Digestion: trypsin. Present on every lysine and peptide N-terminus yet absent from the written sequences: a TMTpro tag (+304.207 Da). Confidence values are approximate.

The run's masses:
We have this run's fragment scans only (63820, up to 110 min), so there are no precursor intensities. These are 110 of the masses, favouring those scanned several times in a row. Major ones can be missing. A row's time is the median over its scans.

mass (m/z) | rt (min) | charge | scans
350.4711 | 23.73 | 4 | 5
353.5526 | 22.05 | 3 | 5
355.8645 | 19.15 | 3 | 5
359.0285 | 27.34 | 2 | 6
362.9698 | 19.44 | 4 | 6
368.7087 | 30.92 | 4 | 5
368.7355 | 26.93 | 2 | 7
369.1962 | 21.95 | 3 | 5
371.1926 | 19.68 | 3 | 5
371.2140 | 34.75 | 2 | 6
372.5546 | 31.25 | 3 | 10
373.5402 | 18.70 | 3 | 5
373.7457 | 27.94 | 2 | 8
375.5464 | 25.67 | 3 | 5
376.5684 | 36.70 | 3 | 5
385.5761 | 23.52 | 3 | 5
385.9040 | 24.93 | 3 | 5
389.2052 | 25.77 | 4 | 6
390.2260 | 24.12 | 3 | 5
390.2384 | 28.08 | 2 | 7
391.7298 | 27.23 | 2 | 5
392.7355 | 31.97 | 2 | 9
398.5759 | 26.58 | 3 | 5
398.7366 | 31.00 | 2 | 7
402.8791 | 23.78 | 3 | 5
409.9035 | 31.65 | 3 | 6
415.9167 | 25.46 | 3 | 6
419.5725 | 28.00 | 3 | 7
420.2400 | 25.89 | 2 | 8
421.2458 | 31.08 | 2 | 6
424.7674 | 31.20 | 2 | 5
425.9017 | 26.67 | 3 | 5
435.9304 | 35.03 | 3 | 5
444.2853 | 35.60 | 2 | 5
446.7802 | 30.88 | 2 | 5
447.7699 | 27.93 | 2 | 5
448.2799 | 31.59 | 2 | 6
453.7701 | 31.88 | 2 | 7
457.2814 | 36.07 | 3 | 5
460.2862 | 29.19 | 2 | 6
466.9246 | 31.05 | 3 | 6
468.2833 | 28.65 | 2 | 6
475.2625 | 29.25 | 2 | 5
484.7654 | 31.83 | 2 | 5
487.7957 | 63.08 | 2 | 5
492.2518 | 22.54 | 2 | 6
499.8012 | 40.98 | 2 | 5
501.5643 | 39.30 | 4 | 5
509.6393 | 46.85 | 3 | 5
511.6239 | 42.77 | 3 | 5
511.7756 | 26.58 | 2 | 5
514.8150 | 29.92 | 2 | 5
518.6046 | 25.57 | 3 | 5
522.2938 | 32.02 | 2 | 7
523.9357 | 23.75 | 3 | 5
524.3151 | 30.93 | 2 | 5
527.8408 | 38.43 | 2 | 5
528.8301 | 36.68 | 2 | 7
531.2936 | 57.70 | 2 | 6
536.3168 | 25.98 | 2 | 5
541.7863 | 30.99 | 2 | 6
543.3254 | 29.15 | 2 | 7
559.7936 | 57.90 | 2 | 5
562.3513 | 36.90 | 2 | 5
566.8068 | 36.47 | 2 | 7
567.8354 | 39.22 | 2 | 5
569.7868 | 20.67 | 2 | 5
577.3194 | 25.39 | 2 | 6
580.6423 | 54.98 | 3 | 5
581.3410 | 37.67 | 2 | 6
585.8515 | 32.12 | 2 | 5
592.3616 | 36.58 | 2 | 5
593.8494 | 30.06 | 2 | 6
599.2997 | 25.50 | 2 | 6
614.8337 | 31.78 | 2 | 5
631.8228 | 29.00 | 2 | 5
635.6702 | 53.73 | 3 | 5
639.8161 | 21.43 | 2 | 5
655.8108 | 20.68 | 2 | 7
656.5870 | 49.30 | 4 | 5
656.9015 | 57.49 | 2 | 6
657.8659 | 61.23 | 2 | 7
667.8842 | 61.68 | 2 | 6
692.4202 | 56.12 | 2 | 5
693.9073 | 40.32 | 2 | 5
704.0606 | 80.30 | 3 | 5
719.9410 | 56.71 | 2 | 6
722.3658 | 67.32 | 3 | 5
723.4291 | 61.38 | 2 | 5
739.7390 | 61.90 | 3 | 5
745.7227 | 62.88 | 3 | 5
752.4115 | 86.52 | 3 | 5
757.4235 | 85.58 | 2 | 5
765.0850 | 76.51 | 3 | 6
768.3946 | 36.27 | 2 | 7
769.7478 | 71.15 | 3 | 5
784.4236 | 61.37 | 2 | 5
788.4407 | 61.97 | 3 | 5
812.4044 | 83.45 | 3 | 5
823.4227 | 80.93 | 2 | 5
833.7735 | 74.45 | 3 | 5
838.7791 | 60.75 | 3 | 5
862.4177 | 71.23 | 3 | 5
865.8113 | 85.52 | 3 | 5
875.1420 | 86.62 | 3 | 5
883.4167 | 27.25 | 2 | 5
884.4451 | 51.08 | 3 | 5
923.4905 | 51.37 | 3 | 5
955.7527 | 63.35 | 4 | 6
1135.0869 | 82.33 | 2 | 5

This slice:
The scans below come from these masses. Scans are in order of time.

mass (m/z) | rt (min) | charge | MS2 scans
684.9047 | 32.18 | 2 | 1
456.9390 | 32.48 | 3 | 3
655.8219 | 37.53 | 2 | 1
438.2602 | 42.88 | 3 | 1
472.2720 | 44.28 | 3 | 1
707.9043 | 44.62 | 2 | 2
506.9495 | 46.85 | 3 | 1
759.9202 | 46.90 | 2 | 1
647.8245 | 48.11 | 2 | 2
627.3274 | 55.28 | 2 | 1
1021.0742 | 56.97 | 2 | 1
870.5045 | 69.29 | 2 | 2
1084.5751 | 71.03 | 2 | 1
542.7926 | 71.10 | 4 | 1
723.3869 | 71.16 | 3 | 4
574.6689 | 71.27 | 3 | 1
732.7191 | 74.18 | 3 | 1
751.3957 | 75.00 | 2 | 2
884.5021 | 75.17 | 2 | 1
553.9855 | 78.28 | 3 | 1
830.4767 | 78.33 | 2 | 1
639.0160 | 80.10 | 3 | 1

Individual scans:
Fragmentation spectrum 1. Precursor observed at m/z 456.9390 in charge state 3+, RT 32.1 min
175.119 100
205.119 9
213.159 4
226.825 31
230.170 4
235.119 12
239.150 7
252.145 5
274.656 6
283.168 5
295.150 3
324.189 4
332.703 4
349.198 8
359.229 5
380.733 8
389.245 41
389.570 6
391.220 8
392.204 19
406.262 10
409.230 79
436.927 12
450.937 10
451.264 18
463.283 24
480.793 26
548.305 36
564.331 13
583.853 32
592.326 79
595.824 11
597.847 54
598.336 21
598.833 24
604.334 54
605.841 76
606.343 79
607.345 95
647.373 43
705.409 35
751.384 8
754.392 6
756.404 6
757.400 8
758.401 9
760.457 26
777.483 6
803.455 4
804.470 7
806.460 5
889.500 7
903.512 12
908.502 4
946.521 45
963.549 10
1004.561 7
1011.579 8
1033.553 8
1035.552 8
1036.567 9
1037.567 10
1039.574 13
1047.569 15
Assigned peaks: 175.12 is y1 +R | 409.23 is y3 +PH | 205.12 is y3++ | 283.17 is y4++ +R | 332.70 is y5++ +V | 777.48 is y6 +L | 389.25 is y6++ | 963.55 is y8 +GE | 406.26 is b1 +T | 463.28 is b2 +G | 592.33 is b3 +E | 705.41 is b4 +L | 804.47 is b5 +V | 480.79 is b6++ +R | 597.85 is b8++ +PH | 295.15 is y2-NH3 | 391.22 is y3-H2O | 392.20 is y3-NH3 | 548.31 is y4-NH3 | 274.66 is y4-NH3++ | 647.37 is y5-NH3 | 324.19 is y5-NH3++ | 760.46 is y6-NH3 | 380.73 is y6-NH3++ | 889.50 is y7-NH3 | 946.52 is y8-NH3 | 564.33 is a3 | 450.94 is parent-H2O+++ | 451.26 is parent-NH3+++ | 213.16 is LV internal | 235.12 is PH internal
What it could be:
- TGELVRPHR - 99%

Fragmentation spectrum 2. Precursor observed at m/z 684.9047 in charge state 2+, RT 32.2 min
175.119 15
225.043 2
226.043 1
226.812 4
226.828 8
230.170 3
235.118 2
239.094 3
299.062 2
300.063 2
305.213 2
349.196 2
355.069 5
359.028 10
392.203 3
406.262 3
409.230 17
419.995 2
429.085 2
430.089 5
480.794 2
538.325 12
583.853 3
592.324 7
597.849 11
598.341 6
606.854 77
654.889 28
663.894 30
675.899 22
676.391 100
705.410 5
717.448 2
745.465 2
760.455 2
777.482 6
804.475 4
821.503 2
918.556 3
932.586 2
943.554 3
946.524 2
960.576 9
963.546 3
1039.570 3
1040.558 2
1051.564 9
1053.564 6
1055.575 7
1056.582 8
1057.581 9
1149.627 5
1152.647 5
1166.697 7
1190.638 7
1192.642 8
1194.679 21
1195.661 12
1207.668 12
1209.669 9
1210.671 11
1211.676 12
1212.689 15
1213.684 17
The same neutral mass as scan 1, in a different charge state and at about the same time. Recurring here: that scan's b4, b5, b6++, b8++, y1, y3, y6 and y8.
Assigned peaks: 175.12 is y1 +R | 409.23 is y3 +PH | 777.48 is y6 +LVR | 963.55 is y8 +GE | 406.26 is b1 +T | 592.32 is b3 +GE | 705.41 is b4 +L | 804.48 is b5 +V | 960.58 is b6 +R | 480.79 is b6++ | 1194.68 is b8 +PH | 597.85 is b8++ | 392.20 is y3-NH3 | 760.46 is y6-NH3 | 946.52 is y8-NH3 | 943.55 is b6-NH3 | 932.59 is a6 | 1166.70 is a8 | 675.90 is parent-H2O++ | 676.39 is parent-NH3++ | 305.21 is intact tag
What it could be:
- TGELVRPHR - 99%

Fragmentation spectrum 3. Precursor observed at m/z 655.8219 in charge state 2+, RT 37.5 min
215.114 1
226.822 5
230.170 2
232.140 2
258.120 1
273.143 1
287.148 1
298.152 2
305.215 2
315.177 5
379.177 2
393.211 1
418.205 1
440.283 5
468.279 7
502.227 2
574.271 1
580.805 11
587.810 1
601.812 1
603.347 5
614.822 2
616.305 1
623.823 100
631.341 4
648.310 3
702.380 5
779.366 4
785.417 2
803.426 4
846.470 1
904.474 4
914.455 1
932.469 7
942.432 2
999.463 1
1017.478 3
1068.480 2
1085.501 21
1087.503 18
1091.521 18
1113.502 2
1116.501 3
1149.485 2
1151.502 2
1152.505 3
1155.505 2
Assigned peaks: 232.14 is y2 +GR | 379.18 is y3 +M[+15.9949] | 468.28 is b1 +Y | 631.34 is b2 +Y | 702.38 is b3 +A | 803.43 is b4 +T | 932.47 is b5 +E | 215.11 is y2-NH3 | 315.18 is y3-CH4SO | 616.31 is y6-CH4SO | 779.37 is y7-CH4SO | 785.42 is b4-H2O | 914.46 is b5-H2O | 440.28 is a1 | 603.35 is a2 | 904.47 is a5 | 623.82 is parent-CH4SO++ | 305.22 is intact tag
What it could be:
- YYATEM[+15.9949]GR - 99%

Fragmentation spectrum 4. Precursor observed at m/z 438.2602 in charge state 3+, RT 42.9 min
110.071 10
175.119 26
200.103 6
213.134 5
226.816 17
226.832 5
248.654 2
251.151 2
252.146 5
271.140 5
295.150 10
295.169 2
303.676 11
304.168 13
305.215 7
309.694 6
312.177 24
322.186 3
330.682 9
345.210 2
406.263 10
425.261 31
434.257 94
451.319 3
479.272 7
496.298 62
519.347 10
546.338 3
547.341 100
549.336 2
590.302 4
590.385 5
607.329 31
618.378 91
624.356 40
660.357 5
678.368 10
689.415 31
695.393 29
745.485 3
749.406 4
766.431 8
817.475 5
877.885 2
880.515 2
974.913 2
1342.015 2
Assigned peaks: 175.12 is y1 +R | 312.18 is y2 +H | 425.26 is y3 +I | 213.13 is y3++ | 496.30 is y4 +A | 248.65 is y4++ | 624.36 is y5 +Q | 695.39 is y6 +A | 766.43 is y7 +A | 434.26 is b1 +E | 547.34 is b2 +L | 618.38 is b3 +A | 689.42 is b4 +A | 817.48 is b5 +Q | 295.15 is y2-NH3 | 479.27 is y4-NH3 | 607.33 is y5-NH3 | 304.17 is y5-NH3++ | 678.37 is y6-NH3 | 749.41 is y7-NH3 | 406.26 is a1 | 519.35 is a2 | 590.39 is a3 | 200.10 is AQ internal | 251.15 is IH internal | 271.14 is AAQ internal | 322.19 is AIH internal | 110.07 is H immonium | 305.22 is intact tag
What it could be:
- ELAAQAIHR - 99%

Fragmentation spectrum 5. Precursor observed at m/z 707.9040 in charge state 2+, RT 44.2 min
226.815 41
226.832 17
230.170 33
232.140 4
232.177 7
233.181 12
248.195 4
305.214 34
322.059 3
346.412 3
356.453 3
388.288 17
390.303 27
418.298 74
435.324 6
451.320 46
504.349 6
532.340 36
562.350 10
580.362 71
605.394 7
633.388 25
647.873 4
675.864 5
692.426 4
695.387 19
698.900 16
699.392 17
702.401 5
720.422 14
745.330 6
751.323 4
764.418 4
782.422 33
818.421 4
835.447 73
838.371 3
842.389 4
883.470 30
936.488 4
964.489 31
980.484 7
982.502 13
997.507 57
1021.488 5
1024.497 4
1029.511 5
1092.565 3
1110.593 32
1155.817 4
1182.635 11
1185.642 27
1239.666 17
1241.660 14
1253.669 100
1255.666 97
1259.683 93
Assigned peaks: 451.32 is y1 +K | 580.36 is y2 +E | 695.39 is y3 +D | 782.42 is y4 +S | 883.47 is y5 +T | 997.51 is y6 +N | 418.30 is b1 +L | 532.34 is b2 +N | 633.39 is b3 +T | 720.42 is b4 +S | 835.45 is b5 +D | 964.49 is b6 +E | 562.35 is y2-H2O | 980.48 is y6-NH3 | 818.42 is b5-NH3 | 390.30 is a1 | 504.35 is a2 | 605.39 is a3 | 692.43 is a4 | 936.49 is a6 | 698.90 is parent-H2O++ | 699.39 is parent-NH3++ | 305.21 is intact tag
What it could be:
- LNTSDEK - 99%

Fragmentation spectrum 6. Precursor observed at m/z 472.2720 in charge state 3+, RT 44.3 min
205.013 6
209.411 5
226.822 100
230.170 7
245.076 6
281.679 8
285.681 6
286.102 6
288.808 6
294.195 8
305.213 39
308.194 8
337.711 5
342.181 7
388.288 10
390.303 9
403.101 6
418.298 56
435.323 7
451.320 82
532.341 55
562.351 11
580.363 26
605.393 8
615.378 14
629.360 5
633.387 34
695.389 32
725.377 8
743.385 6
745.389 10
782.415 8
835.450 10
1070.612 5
Same neutral mass as scan 5, at another charge and at about the same time. Recurring here: scan 5's b1, b2, b3, b5, y1, y2, y3 and y4.
Assigned peaks: 451.32 is y1 +K | 580.36 is y2 +E | 695.39 is y3 +D | 782.42 is y4 +S | 418.30 is b1 +L | 532.34 is b2 +N | 633.39 is b3 +T | 835.45 is b5 +SD | 562.35 is y2-H2O | 281.68 is y2-H2O++ | 615.38 is b3-H2O | 390.30 is a1 | 605.39 is a3 | 245.08 is DE internal | 305.21 is intact tag
What it could be:
- LNTSDEK - 99%

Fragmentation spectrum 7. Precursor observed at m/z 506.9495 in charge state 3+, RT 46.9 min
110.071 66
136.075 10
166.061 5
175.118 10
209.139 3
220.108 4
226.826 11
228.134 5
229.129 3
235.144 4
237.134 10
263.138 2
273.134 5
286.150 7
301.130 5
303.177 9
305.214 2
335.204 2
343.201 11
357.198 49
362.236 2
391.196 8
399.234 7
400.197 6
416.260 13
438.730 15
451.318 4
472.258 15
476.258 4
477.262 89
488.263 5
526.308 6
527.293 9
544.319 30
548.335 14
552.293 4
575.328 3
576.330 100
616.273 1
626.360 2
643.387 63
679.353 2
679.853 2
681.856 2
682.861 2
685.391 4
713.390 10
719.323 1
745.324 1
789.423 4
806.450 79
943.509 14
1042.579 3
Assigned peaks: 175.12 is y1 +R | 303.18 is y3 +GA | 416.26 is y4 +I | 544.32 is y5 +Q | 643.39 is y6 +V | 806.45 is y7 +Y | 943.51 is y8 +H | 472.26 is y8++ | 1042.58 is y9 +V | 362.24 is b1 +G | 477.26 is b2 +D | 576.33 is b3 +V | 713.39 is b4 +H | 357.20 is b4++ | 438.73 is b5++ +Y | 488.26 is b6++ +V | 552.29 is b7++ +Q | 229.13 is y2-NH3 | 286.15 is y3-NH3 | 399.23 is y4-NH3 | 527.29 is y5-NH3 | 626.36 is y6-NH3 | 789.42 is y7-NH3 | 548.34 is a3 | 685.39 is a4 | 209.14 is VH-CO internal | 228.13 is VQ internal | 235.14 is YV-CO internal | 237.13 is VH internal | 263.14 is YV internal | 273.13 is HY-CO internal | 301.13 is HY internal | 391.20 is YVQ internal | 400.20 is VHY internal | 110.07 is H immonium | 136.08 is Y immonium | 305.21 is intact tag
What it could be:
- GDVHYVQIGAR - 99%

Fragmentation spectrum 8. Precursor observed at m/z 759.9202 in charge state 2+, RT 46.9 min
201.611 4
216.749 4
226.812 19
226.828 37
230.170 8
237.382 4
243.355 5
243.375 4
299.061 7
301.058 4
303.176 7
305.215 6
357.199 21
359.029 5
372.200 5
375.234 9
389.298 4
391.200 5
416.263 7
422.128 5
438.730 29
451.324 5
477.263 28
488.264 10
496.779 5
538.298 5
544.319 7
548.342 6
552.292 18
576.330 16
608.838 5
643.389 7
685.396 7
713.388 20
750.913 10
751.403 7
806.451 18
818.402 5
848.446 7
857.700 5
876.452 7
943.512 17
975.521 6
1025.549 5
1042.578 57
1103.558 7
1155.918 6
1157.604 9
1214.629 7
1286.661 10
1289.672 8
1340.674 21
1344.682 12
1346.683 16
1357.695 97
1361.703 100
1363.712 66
Same neutral mass as scan 7, at another charge and at about the same time. Shared peaks include scan 7's b7++, y3, y4, y5, y6, y7, y8 and y9.
Assigned peaks: 303.18 is y3 +GAR | 416.26 is y4 +I | 544.32 is y5 +Q | 643.39 is y6 +V | 806.45 is y7 +Y | 943.51 is y8 +H | 1042.58 is y9 +V | 1157.60 is y10 +D | 477.26 is b2 +GD | 576.33 is b3 +V | 713.39 is b4 +H | 876.45 is b5 +Y | 438.73 is b5++ | 975.52 is b6 +V | 488.26 is b6++ | 552.29 is b7++ +Q | 608.84 is b8++ +I | 1025.55 is y9-NH3 | 685.40 is a4 | 750.91 is parent-H2O++ | 751.40 is parent-NH3++ | 391.20 is YVQ internal | 305.22 is intact tag
What it could be:
- GDVHYVQIGAR - 99%

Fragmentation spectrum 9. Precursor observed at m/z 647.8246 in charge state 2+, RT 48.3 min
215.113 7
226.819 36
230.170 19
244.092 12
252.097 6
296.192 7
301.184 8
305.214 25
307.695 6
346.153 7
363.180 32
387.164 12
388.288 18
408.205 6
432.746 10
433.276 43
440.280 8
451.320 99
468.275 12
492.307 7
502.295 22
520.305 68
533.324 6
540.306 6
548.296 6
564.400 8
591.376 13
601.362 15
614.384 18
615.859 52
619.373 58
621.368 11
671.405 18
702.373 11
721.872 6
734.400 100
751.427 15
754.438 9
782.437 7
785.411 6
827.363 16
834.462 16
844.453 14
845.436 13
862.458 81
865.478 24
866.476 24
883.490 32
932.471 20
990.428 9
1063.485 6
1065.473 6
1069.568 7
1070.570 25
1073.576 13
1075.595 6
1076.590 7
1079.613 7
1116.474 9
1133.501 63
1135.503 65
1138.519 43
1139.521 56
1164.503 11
Relative to scan 3, this peptide measures about 15.99 Da lighter. Shared peaks include that scan's b1, b3 and b5. Moved by the same mass: scan 3's y3 to 363.18.
Assigned peaks: 363.18 is y3 +MGR | 827.36 is y7 | 468.28 is b1 +Y | 702.37 is b3 +YA | 932.47 is b5 +TE | 215.11 is y2-NH3 | 346.15 is y3-NH3 | 785.41 is b4-H2O | 440.28 is a1 | 305.21 is intact tag
What it could be:
- YYATEMGR - 80%

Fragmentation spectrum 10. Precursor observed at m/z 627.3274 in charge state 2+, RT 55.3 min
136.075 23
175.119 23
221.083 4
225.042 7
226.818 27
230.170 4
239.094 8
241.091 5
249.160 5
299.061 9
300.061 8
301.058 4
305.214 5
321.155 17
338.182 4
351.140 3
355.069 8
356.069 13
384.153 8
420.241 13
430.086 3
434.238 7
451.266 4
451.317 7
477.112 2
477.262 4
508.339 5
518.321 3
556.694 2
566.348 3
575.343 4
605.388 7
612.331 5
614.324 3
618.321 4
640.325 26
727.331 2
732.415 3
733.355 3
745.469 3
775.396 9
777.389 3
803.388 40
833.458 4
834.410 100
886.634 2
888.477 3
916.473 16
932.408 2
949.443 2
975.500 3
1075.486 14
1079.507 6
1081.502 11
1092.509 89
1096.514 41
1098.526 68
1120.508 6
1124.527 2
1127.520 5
Assigned peaks: 175.12 is y1 +R | 338.18 is y2 +Y | 451.27 is y3 +L | 614.32 is y4 +Y | 777.39 is y5 +Y | 834.41 is y6 +G | 420.24 is b1 +D | 477.26 is b2 +G | 640.33 is b3 +Y | 803.39 is b4 +Y | 916.47 is b5 +L | 321.16 is y2-NH3 | 434.24 is y3-NH3 | 612.33 is a3 | 775.40 is a4 | 888.48 is a5 | 618.32 is parent-H2O++ | 384.15 is GYY internal | 136.08 is Y immonium | 305.21 is intact tag
What it could be:
- DGYYLYR - 99%

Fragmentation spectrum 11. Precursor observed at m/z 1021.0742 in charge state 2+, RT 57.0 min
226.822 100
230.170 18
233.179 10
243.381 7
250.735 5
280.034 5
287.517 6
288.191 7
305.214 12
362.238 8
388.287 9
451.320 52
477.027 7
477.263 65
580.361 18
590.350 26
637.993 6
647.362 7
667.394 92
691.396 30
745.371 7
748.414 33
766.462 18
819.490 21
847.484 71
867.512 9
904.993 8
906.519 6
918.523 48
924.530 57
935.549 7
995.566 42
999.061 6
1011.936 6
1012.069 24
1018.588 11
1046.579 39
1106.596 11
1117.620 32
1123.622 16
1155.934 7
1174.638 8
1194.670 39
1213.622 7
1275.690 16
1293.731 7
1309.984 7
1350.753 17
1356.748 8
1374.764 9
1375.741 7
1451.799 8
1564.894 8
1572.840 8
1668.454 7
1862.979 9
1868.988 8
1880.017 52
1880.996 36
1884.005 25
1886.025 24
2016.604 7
Assigned peaks: 451.32 is y1 +K | 580.36 is y2 +E | 667.39 is y3 +S | 766.46 is y4 +V | 867.51 is y5 +T | 924.53 is y6 +G | 995.57 is y7 +A | 1123.62 is y8 +Q | 1194.67 is y9 +A | 1293.73 is y10 +V | 647.36 is y10++ | 1350.75 is y11 +G | 1451.80 is y12 +T | 1564.89 is y13 +L | 362.24 is b1 +G | 477.26 is b2 +D | 590.35 is b3 +L | 691.40 is b4 +T | 748.41 is b5 +G | 847.48 is b6 +V | 918.52 is b7 +A | 1046.58 is b8 +Q | 1117.62 is b9 +A | 1174.64 is b10 +G | 1275.69 is b11 +T | 1374.76 is b12 +V | 906.52 is y6-H2O | 1106.60 is y8-NH3 | 1356.75 is b12-H2O | 819.49 is a6 | 1018.59 is a8 | 1012.07 is parent-H2O++ | 305.21 is intact tag
What it could be:
- GDLTGVAQAGTVSEK - 99%

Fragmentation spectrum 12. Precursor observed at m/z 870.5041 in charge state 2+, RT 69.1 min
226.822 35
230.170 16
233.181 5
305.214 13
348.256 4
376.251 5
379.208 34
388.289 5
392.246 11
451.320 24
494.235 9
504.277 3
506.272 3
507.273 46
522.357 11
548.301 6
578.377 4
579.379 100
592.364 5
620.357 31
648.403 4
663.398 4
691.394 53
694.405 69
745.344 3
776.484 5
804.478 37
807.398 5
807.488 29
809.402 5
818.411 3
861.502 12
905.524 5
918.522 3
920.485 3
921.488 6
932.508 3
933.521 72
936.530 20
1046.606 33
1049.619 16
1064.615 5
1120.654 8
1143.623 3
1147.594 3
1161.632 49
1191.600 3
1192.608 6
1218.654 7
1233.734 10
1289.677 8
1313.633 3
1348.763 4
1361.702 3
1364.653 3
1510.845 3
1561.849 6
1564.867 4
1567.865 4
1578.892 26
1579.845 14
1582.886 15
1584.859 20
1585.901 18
Assigned peaks: 451.32 is y1 +K | 522.36 is y2 +A | 579.38 is y3 +G | 694.41 is y4 +D | 807.49 is y5 +L | 936.53 is y6 +E | 1049.62 is y7 +L | 1120.65 is y8 +A | 1233.73 is y9 +L | 1348.76 is y10 +D | 392.25 is b1 +S | 507.27 is b2 +D | 620.36 is b3 +L | 691.39 is b4 +A | 804.48 is b5 +L | 933.52 is b6 +E | 1046.61 is b7 +L | 1161.63 is b8 +D | 1218.65 is b9 +G | 918.52 is y6-H2O | 1143.62 is b8-H2O | 592.36 is a3 | 663.40 is a4 | 776.48 is a5 | 905.52 is a6 | 861.50 is parent-H2O++ | 305.21 is intact tag
What it could be:
- SDLALELDGAK - 99%

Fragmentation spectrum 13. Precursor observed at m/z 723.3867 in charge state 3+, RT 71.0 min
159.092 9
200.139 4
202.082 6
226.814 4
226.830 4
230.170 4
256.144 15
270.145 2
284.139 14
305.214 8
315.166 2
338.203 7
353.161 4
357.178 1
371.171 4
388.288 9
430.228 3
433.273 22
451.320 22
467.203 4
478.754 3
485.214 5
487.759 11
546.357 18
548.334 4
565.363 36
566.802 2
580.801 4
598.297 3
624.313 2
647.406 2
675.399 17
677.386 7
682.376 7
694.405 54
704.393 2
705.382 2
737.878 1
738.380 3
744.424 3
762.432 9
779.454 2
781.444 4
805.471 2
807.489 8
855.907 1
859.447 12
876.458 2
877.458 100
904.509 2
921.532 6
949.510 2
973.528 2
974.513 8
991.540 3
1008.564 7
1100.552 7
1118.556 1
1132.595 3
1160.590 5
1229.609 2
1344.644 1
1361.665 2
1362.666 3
Assigned peaks: 451.32 is y1 +K | 565.36 is y2 +N | 694.41 is y3 +E | 807.49 is y4 +I | 921.53 is y5 +N | 1008.56 is y6 +S | 433.27 is b1 +Q | 546.36 is b2 +L | 675.40 is b3 +E | 762.43 is b4 +S | 877.46 is b5 +D | 974.51 is b6 +P | 1160.59 is b7 +W | 1361.67 is b9 +SN | 548.33 is y2-NH3 | 904.51 is y5-NH3 | 991.54 is y6-NH3 | 738.38 is y10-H2O++ | 744.42 is b4-H2O | 859.45 is b5-H2O | 1229.61 is b8-H2O | 1344.64 is b9-NH3 | 647.41 is a3 | 1132.60 is a7 | 202.08 is SN internal | 256.14 is PW-CO internal | 284.14 is PW internal | 315.17 is SNI internal | 353.16 is PWS-H2O internal | 357.18 is NIE internal | 371.17 is PWS internal | 485.21 is PWSN internal | 598.30 is PWSNI internal | 159.09 is W immonium | 305.21 is intact tag | 1362.67 is b9 isotope
What it could be:
- QLESDPWSNIENK - 99%

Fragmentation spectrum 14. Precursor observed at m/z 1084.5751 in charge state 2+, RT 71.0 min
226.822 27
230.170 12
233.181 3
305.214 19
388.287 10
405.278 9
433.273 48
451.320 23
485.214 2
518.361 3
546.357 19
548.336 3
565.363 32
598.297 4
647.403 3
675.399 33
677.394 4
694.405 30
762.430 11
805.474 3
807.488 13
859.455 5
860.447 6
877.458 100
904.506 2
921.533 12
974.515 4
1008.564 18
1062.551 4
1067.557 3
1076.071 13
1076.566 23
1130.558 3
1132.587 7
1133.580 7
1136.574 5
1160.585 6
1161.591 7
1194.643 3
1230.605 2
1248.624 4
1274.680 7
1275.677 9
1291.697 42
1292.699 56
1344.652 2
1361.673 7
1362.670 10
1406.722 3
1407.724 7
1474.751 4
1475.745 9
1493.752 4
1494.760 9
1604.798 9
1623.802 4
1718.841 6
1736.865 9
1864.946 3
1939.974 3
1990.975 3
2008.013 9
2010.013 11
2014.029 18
Same neutral mass as scan 13, at another charge and at about the same time. The peaks in common include scan 13's b7, b9, y1, y2, y3, y4, y5 and y6.
Assigned peaks: 451.32 is y1 +K | 565.36 is y2 +N | 694.41 is y3 +E | 807.49 is y4 +I | 921.53 is y5 +N | 1008.56 is y6 +S | 1194.64 is y7 +W | 1291.70 is y8 +P | 1406.72 is y9 +D | 1493.75 is y10 +S | 433.27 is b1 +Q | 546.36 is b2 +L | 675.40 is b3 +E | 762.43 is b4 +S | 877.46 is b5 +D | 974.52 is b6 +P | 1160.59 is b7 +W | 1361.67 is b9 +SN | 1474.75 is b10 +I | 548.34 is y2-NH3 | 904.51 is y5-NH3 | 1274.68 is y8-NH3 | 1475.75 is y10-H2O | 1604.80 is y11-H2O | 1718.84 is y12-NH3 | 859.46 is b5-H2O | 1230.61 is b8-NH3 | 405.28 is a1 | 518.36 is a2 | 647.40 is a3 | 1076.07 is parent-NH3++ | 485.21 is PWSN internal | 598.30 is PWSNI internal | 305.21 is intact tag | 1076.57 is parent-NH3++ isotope | 1161.59 is b7 isotope | 1275.68 is y8-NH3 isotope | 1292.70 is y8 isotope | 1362.67 is b9 isotope
What it could be:
- QLESDPWSNIENK - 99%

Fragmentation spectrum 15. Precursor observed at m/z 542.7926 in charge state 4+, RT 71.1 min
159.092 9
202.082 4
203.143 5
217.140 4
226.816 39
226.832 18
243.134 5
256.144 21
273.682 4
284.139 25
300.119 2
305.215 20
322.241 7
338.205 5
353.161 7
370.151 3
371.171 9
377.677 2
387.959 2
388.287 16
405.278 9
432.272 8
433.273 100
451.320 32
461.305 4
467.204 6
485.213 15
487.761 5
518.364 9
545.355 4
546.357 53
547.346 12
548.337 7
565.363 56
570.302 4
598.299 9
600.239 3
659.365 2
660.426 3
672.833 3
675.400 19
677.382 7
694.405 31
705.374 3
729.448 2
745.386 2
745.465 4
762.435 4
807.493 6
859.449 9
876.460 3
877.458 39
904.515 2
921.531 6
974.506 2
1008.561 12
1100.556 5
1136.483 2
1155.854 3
Same neutral mass as scan 13, at another charge and at about the same time. The peaks in common include scan 13's b5, b6, y1, y2, y3, y4, y5 and y6.
Assigned peaks: 451.32 is y1 +K | 565.36 is y2 +N | 694.41 is y3 +E | 807.49 is y4 +I | 921.53 is y5 +N | 1008.56 is y6 +S | 433.27 is b1 +Q | 546.36 is b2 +L | 675.40 is b3 +E | 762.44 is b4 +S | 877.46 is b5 +D | 974.51 is b6 +P | 548.34 is y2-NH3 | 677.38 is y3-NH3 | 859.45 is b5-H2O | 405.28 is a1 | 518.36 is a2 | 202.08 is SN internal | 243.13 is LE internal | 256.14 is PW-CO internal | 284.14 is PW internal | 300.12 is SDP internal | 353.16 is PWS-H2O internal | 371.17 is PWS internal | 485.21 is PWSN internal | 598.30 is PWSNI internal | 159.09 is W immonium | 305.22 is intact tag
What it could be:
- QLESDPWSNIENK - 99%

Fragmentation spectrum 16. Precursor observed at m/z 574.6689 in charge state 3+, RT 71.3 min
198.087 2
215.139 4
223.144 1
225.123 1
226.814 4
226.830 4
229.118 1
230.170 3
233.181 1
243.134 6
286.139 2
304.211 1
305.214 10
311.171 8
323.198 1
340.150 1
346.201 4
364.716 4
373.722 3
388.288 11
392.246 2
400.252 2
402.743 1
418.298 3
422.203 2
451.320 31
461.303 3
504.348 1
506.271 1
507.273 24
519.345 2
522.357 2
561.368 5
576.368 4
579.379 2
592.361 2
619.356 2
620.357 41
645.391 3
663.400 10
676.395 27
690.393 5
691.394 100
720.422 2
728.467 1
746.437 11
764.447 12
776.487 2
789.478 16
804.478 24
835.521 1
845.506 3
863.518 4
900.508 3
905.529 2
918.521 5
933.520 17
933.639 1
Against scan 12, the neutral mass is about 18.01 Da lighter. Shared peaks include scan 12's b2, b3, b4, b5, b6, y1, y2 and y3. Moved by the same mass: that scan's y4 to 676.40, y5 to 789.48, y6 to 918.52.
Assigned peaks: 451.32 is y1 +K | 522.36 is y2 +A | 579.38 is y3 +G | 676.40 is y4 +D[-18.0106] | 789.48 is y5 +L | 918.52 is y6 +E | 392.25 is b1 +S | 507.27 is b2 +D | 620.36 is b3 +L | 691.39 is b4 +A | 804.48 is b5 +L | 933.52 is b6 +E | 504.35 is y2-H2O | 561.37 is y3-H2O | 900.51 is y6-H2O | 592.36 is a3 | 663.40 is a4 | 776.49 is a5 | 905.53 is a6 | 215.14 is LE-CO internal | 225.12 is LE-H2O internal | 229.12 is DL internal | 243.13 is LE internal | 340.15 is ELD[-18.0106] internal | 305.21 is intact tag
What it could be:
- SDLALELD[-18.0106]GAK - 90%

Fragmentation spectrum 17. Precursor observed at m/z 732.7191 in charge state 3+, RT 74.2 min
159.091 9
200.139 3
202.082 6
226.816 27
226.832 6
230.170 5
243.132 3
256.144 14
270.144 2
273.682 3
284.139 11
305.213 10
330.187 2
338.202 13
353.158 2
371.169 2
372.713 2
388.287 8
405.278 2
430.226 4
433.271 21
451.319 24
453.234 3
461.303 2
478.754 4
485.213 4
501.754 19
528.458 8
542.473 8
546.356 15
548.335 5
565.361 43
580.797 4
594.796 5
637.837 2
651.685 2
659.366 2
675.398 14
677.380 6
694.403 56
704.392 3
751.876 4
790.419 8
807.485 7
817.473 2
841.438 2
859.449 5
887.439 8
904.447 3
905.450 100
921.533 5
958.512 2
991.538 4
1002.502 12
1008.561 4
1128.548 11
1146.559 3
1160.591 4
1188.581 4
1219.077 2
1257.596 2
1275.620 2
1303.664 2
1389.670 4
Compared with scan 15, this peptide measures about 27.99 Da heavier. Shared peaks include scan 15's b2, b3, y1, y2, y3, y4, y5 and y6. Shifted by that mass: that scan's b4 to 790.42, b5 to 905.45, b6 to 1002.50.
Assigned peaks: 451.32 is y1 +K | 565.36 is y2 +N | 694.40 is y3 +E | 807.49 is y4 +I | 921.53 is y5 +N | 1008.56 is y6 +S | 433.27 is b1 +Q | 546.36 is b2 +L | 675.40 is b3 +E | 790.42 is b4 +S[+27.9949] | 905.45 is b5 +D | 1002.50 is b6 +P | 1188.58 is b7 +W | 1275.62 is b8 +S | 548.34 is y2-NH3 | 677.38 is y3-NH3 | 991.54 is y6-NH3 | 637.84 is y8-NH3++ | 887.44 is b5-H2O | 1257.60 is b8-H2O | 405.28 is a1 | 1160.59 is a7 | 202.08 is SN internal | 243.13 is LE internal | 256.14 is PW-CO internal | 284.14 is PW internal | 353.16 is PWS-H2O internal | 371.17 is PWS internal | 485.21 is PWSN internal | 159.09 is W immonium | 305.21 is intact tag
What it could be:
- QLES[+27.9949]DPWSNIENK - 90%

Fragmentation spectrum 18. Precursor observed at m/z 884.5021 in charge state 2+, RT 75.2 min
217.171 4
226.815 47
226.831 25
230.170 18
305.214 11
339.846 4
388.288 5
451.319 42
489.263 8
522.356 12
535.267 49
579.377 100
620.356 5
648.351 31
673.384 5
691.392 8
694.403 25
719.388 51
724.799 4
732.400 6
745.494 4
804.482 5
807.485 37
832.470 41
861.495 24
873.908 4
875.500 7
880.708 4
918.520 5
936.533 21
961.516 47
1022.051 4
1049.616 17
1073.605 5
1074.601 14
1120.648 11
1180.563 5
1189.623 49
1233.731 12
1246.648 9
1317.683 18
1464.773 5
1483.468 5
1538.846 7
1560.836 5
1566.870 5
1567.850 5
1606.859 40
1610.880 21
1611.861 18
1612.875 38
Against scan 12, this peptide measures about 28.00 Da heavier. The peaks in common include scan 12's y2, y3, y4, y5, y6, y7, y8 and y9. Shifted by that mass: scan 12's b2 to 535.27, b3 to 648.35, b4 to 719.39, b5 to 832.47, b6 to 961.52.
Assigned peaks: 451.32 is y1 +K | 522.36 is y2 +A | 579.38 is y3 +G | 694.40 is y4 +D | 807.49 is y5 +L | 936.53 is y6 +E | 1049.62 is y7 +L | 1120.65 is y8 +A | 1233.73 is y9 +L | 535.27 is b2 +S[+27.9949]D | 648.35 is b3 +L | 719.39 is b4 +A | 832.47 is b5 +L | 961.52 is b6 +E | 1074.60 is b7 +L | 1189.62 is b8 +D | 1246.65 is b9 +G | 1317.68 is b10 +A | 918.52 is y6-H2O | 620.36 is a3 | 691.39 is a4 | 804.48 is a5 | 875.50 is parent-H2O++ | 305.21 is intact tag
What it could be:
- S[+27.9949]DLALELDGAK - 90%

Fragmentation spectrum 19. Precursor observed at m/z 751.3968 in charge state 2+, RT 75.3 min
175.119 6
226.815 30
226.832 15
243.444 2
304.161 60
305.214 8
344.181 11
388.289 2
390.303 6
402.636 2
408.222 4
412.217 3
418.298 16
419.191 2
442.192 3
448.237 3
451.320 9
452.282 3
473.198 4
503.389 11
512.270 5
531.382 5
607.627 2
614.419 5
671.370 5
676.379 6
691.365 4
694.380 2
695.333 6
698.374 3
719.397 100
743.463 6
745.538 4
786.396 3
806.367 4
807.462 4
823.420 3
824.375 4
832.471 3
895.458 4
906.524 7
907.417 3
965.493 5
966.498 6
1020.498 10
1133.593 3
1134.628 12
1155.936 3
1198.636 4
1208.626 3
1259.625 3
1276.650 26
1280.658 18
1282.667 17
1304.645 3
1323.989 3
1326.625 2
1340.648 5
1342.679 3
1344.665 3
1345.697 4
Assigned peaks: 175.12 is y1 +R | 304.16 is y2 +E | 419.19 is y3 +D | 695.33 is y5 +YL | 824.38 is y6 +E | 418.30 is b1 +I | 531.38 is b2 +I | 807.46 is b4 +M[+15.9949]E | 1198.64 is b7 +YLD | 806.37 is y6-H2O | 907.42 is y7-CH4SO | 1020.50 is y8-CH4SO | 614.42 is b3-CH4SO | 743.46 is b4-CH4SO | 906.52 is b5-CH4SO | 1134.63 is b7-CH4SO | 390.30 is a1 | 503.39 is a2 | 719.40 is parent-CH4SO++ | 305.21 is intact tag
What it could be:
- IIM[+15.9949]EYLDER - 99%

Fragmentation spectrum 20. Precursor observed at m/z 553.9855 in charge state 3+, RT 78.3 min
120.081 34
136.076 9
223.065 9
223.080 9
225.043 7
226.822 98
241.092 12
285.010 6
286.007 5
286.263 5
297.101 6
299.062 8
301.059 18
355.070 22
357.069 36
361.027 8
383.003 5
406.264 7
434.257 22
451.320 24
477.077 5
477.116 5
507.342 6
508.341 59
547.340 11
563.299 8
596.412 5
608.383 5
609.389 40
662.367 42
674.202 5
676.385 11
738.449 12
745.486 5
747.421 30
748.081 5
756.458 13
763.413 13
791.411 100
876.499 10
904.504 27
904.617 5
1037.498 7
Assigned peaks: 451.32 is y1 +K | 508.34 is y2 +G | 609.39 is y3 +T | 756.46 is y4 +F | 434.26 is b1 +E | 547.34 is b2 +I | 662.37 is b3 +D | 791.41 is b4 +E | 904.50 is b5 +I | 738.45 is y4-H2O | 406.26 is a1 | 763.41 is a4 | 876.50 is a5 | 120.08 is F immonium
What it could be:
- EIDEIFTGK - 99%

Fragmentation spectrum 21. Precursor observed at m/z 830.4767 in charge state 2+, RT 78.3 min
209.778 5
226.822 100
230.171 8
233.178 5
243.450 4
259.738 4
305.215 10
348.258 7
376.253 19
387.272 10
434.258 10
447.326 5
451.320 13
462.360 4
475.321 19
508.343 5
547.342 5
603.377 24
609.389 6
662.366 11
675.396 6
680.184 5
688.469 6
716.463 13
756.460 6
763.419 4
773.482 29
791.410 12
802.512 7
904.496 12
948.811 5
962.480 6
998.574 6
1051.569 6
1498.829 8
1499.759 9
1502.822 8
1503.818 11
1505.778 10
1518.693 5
The same neutral mass as scan 20, at another charge and at about the same time. Shared peaks include that scan's b2, b3, b4, b5, y1, y2, y3 and y4.
Assigned peaks: 451.32 is y1 +K | 508.34 is y2 +G | 609.39 is y3 +T | 756.46 is y4 +F | 434.26 is b1 +E | 547.34 is b2 +I | 662.37 is b3 +D | 791.41 is b4 +E | 904.50 is b5 +I | 1051.57 is b6 +F | 763.42 is a4 | 305.22 is intact tag
What it could be:
- EIDEIFTGK - 99%

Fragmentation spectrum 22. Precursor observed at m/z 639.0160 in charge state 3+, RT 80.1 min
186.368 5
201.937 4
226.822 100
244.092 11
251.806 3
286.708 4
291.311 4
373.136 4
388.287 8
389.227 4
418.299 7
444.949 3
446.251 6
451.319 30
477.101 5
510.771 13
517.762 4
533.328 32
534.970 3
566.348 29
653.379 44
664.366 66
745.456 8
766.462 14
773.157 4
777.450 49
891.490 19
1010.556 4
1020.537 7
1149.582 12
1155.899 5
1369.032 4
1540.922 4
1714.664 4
Assigned peaks: 451.32 is y1 +K | 566.35 is y2 +D | 653.38 is y3 +S | 766.46 is y4 +L | 418.30 is b1 +L | 533.33 is b2 +D | 664.37 is b3 +M | 777.45 is b4 +L | 891.49 is b5 +N | 1020.54 is b6 +E | 1149.58 is b7 +E | 244.09 is NE internal | 373.14 is NEE internal
What it could be:
- LDMLNEELSDK - 99%

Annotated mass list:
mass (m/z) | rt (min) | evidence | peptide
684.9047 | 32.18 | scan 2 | TGELVRPHR
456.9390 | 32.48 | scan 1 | TGELVRPHR
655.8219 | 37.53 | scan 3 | YYATEM[+15.9949]GR
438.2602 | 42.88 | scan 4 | ELAAQAIHR
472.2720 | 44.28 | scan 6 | LNTSDEK
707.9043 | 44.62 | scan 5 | LNTSDEK
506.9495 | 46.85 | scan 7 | GDVHYVQIGAR
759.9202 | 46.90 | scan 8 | GDVHYVQIGAR
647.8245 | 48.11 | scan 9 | YYATEMGR (uncertain)
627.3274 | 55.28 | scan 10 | DGYYLYR
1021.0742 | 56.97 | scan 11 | GDLTGVAQAGTVSEK
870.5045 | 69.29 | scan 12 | SDLALELDGAK
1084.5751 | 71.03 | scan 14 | QLESDPWSNIENK
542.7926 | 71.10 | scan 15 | QLESDPWSNIENK
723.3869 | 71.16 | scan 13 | QLESDPWSNIENK
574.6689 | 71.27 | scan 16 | SDLALELD[-18.0106]GAK
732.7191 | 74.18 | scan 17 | QLES[+27.9949]DPWSNIENK
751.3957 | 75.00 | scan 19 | IIM[+15.9949]EYLDER
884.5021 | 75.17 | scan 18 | S[+27.9949]DLALELDGAK
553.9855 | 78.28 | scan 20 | EIDEIFTGK
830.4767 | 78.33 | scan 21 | EIDEIFTGK
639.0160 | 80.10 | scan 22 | LDMLNEELSDK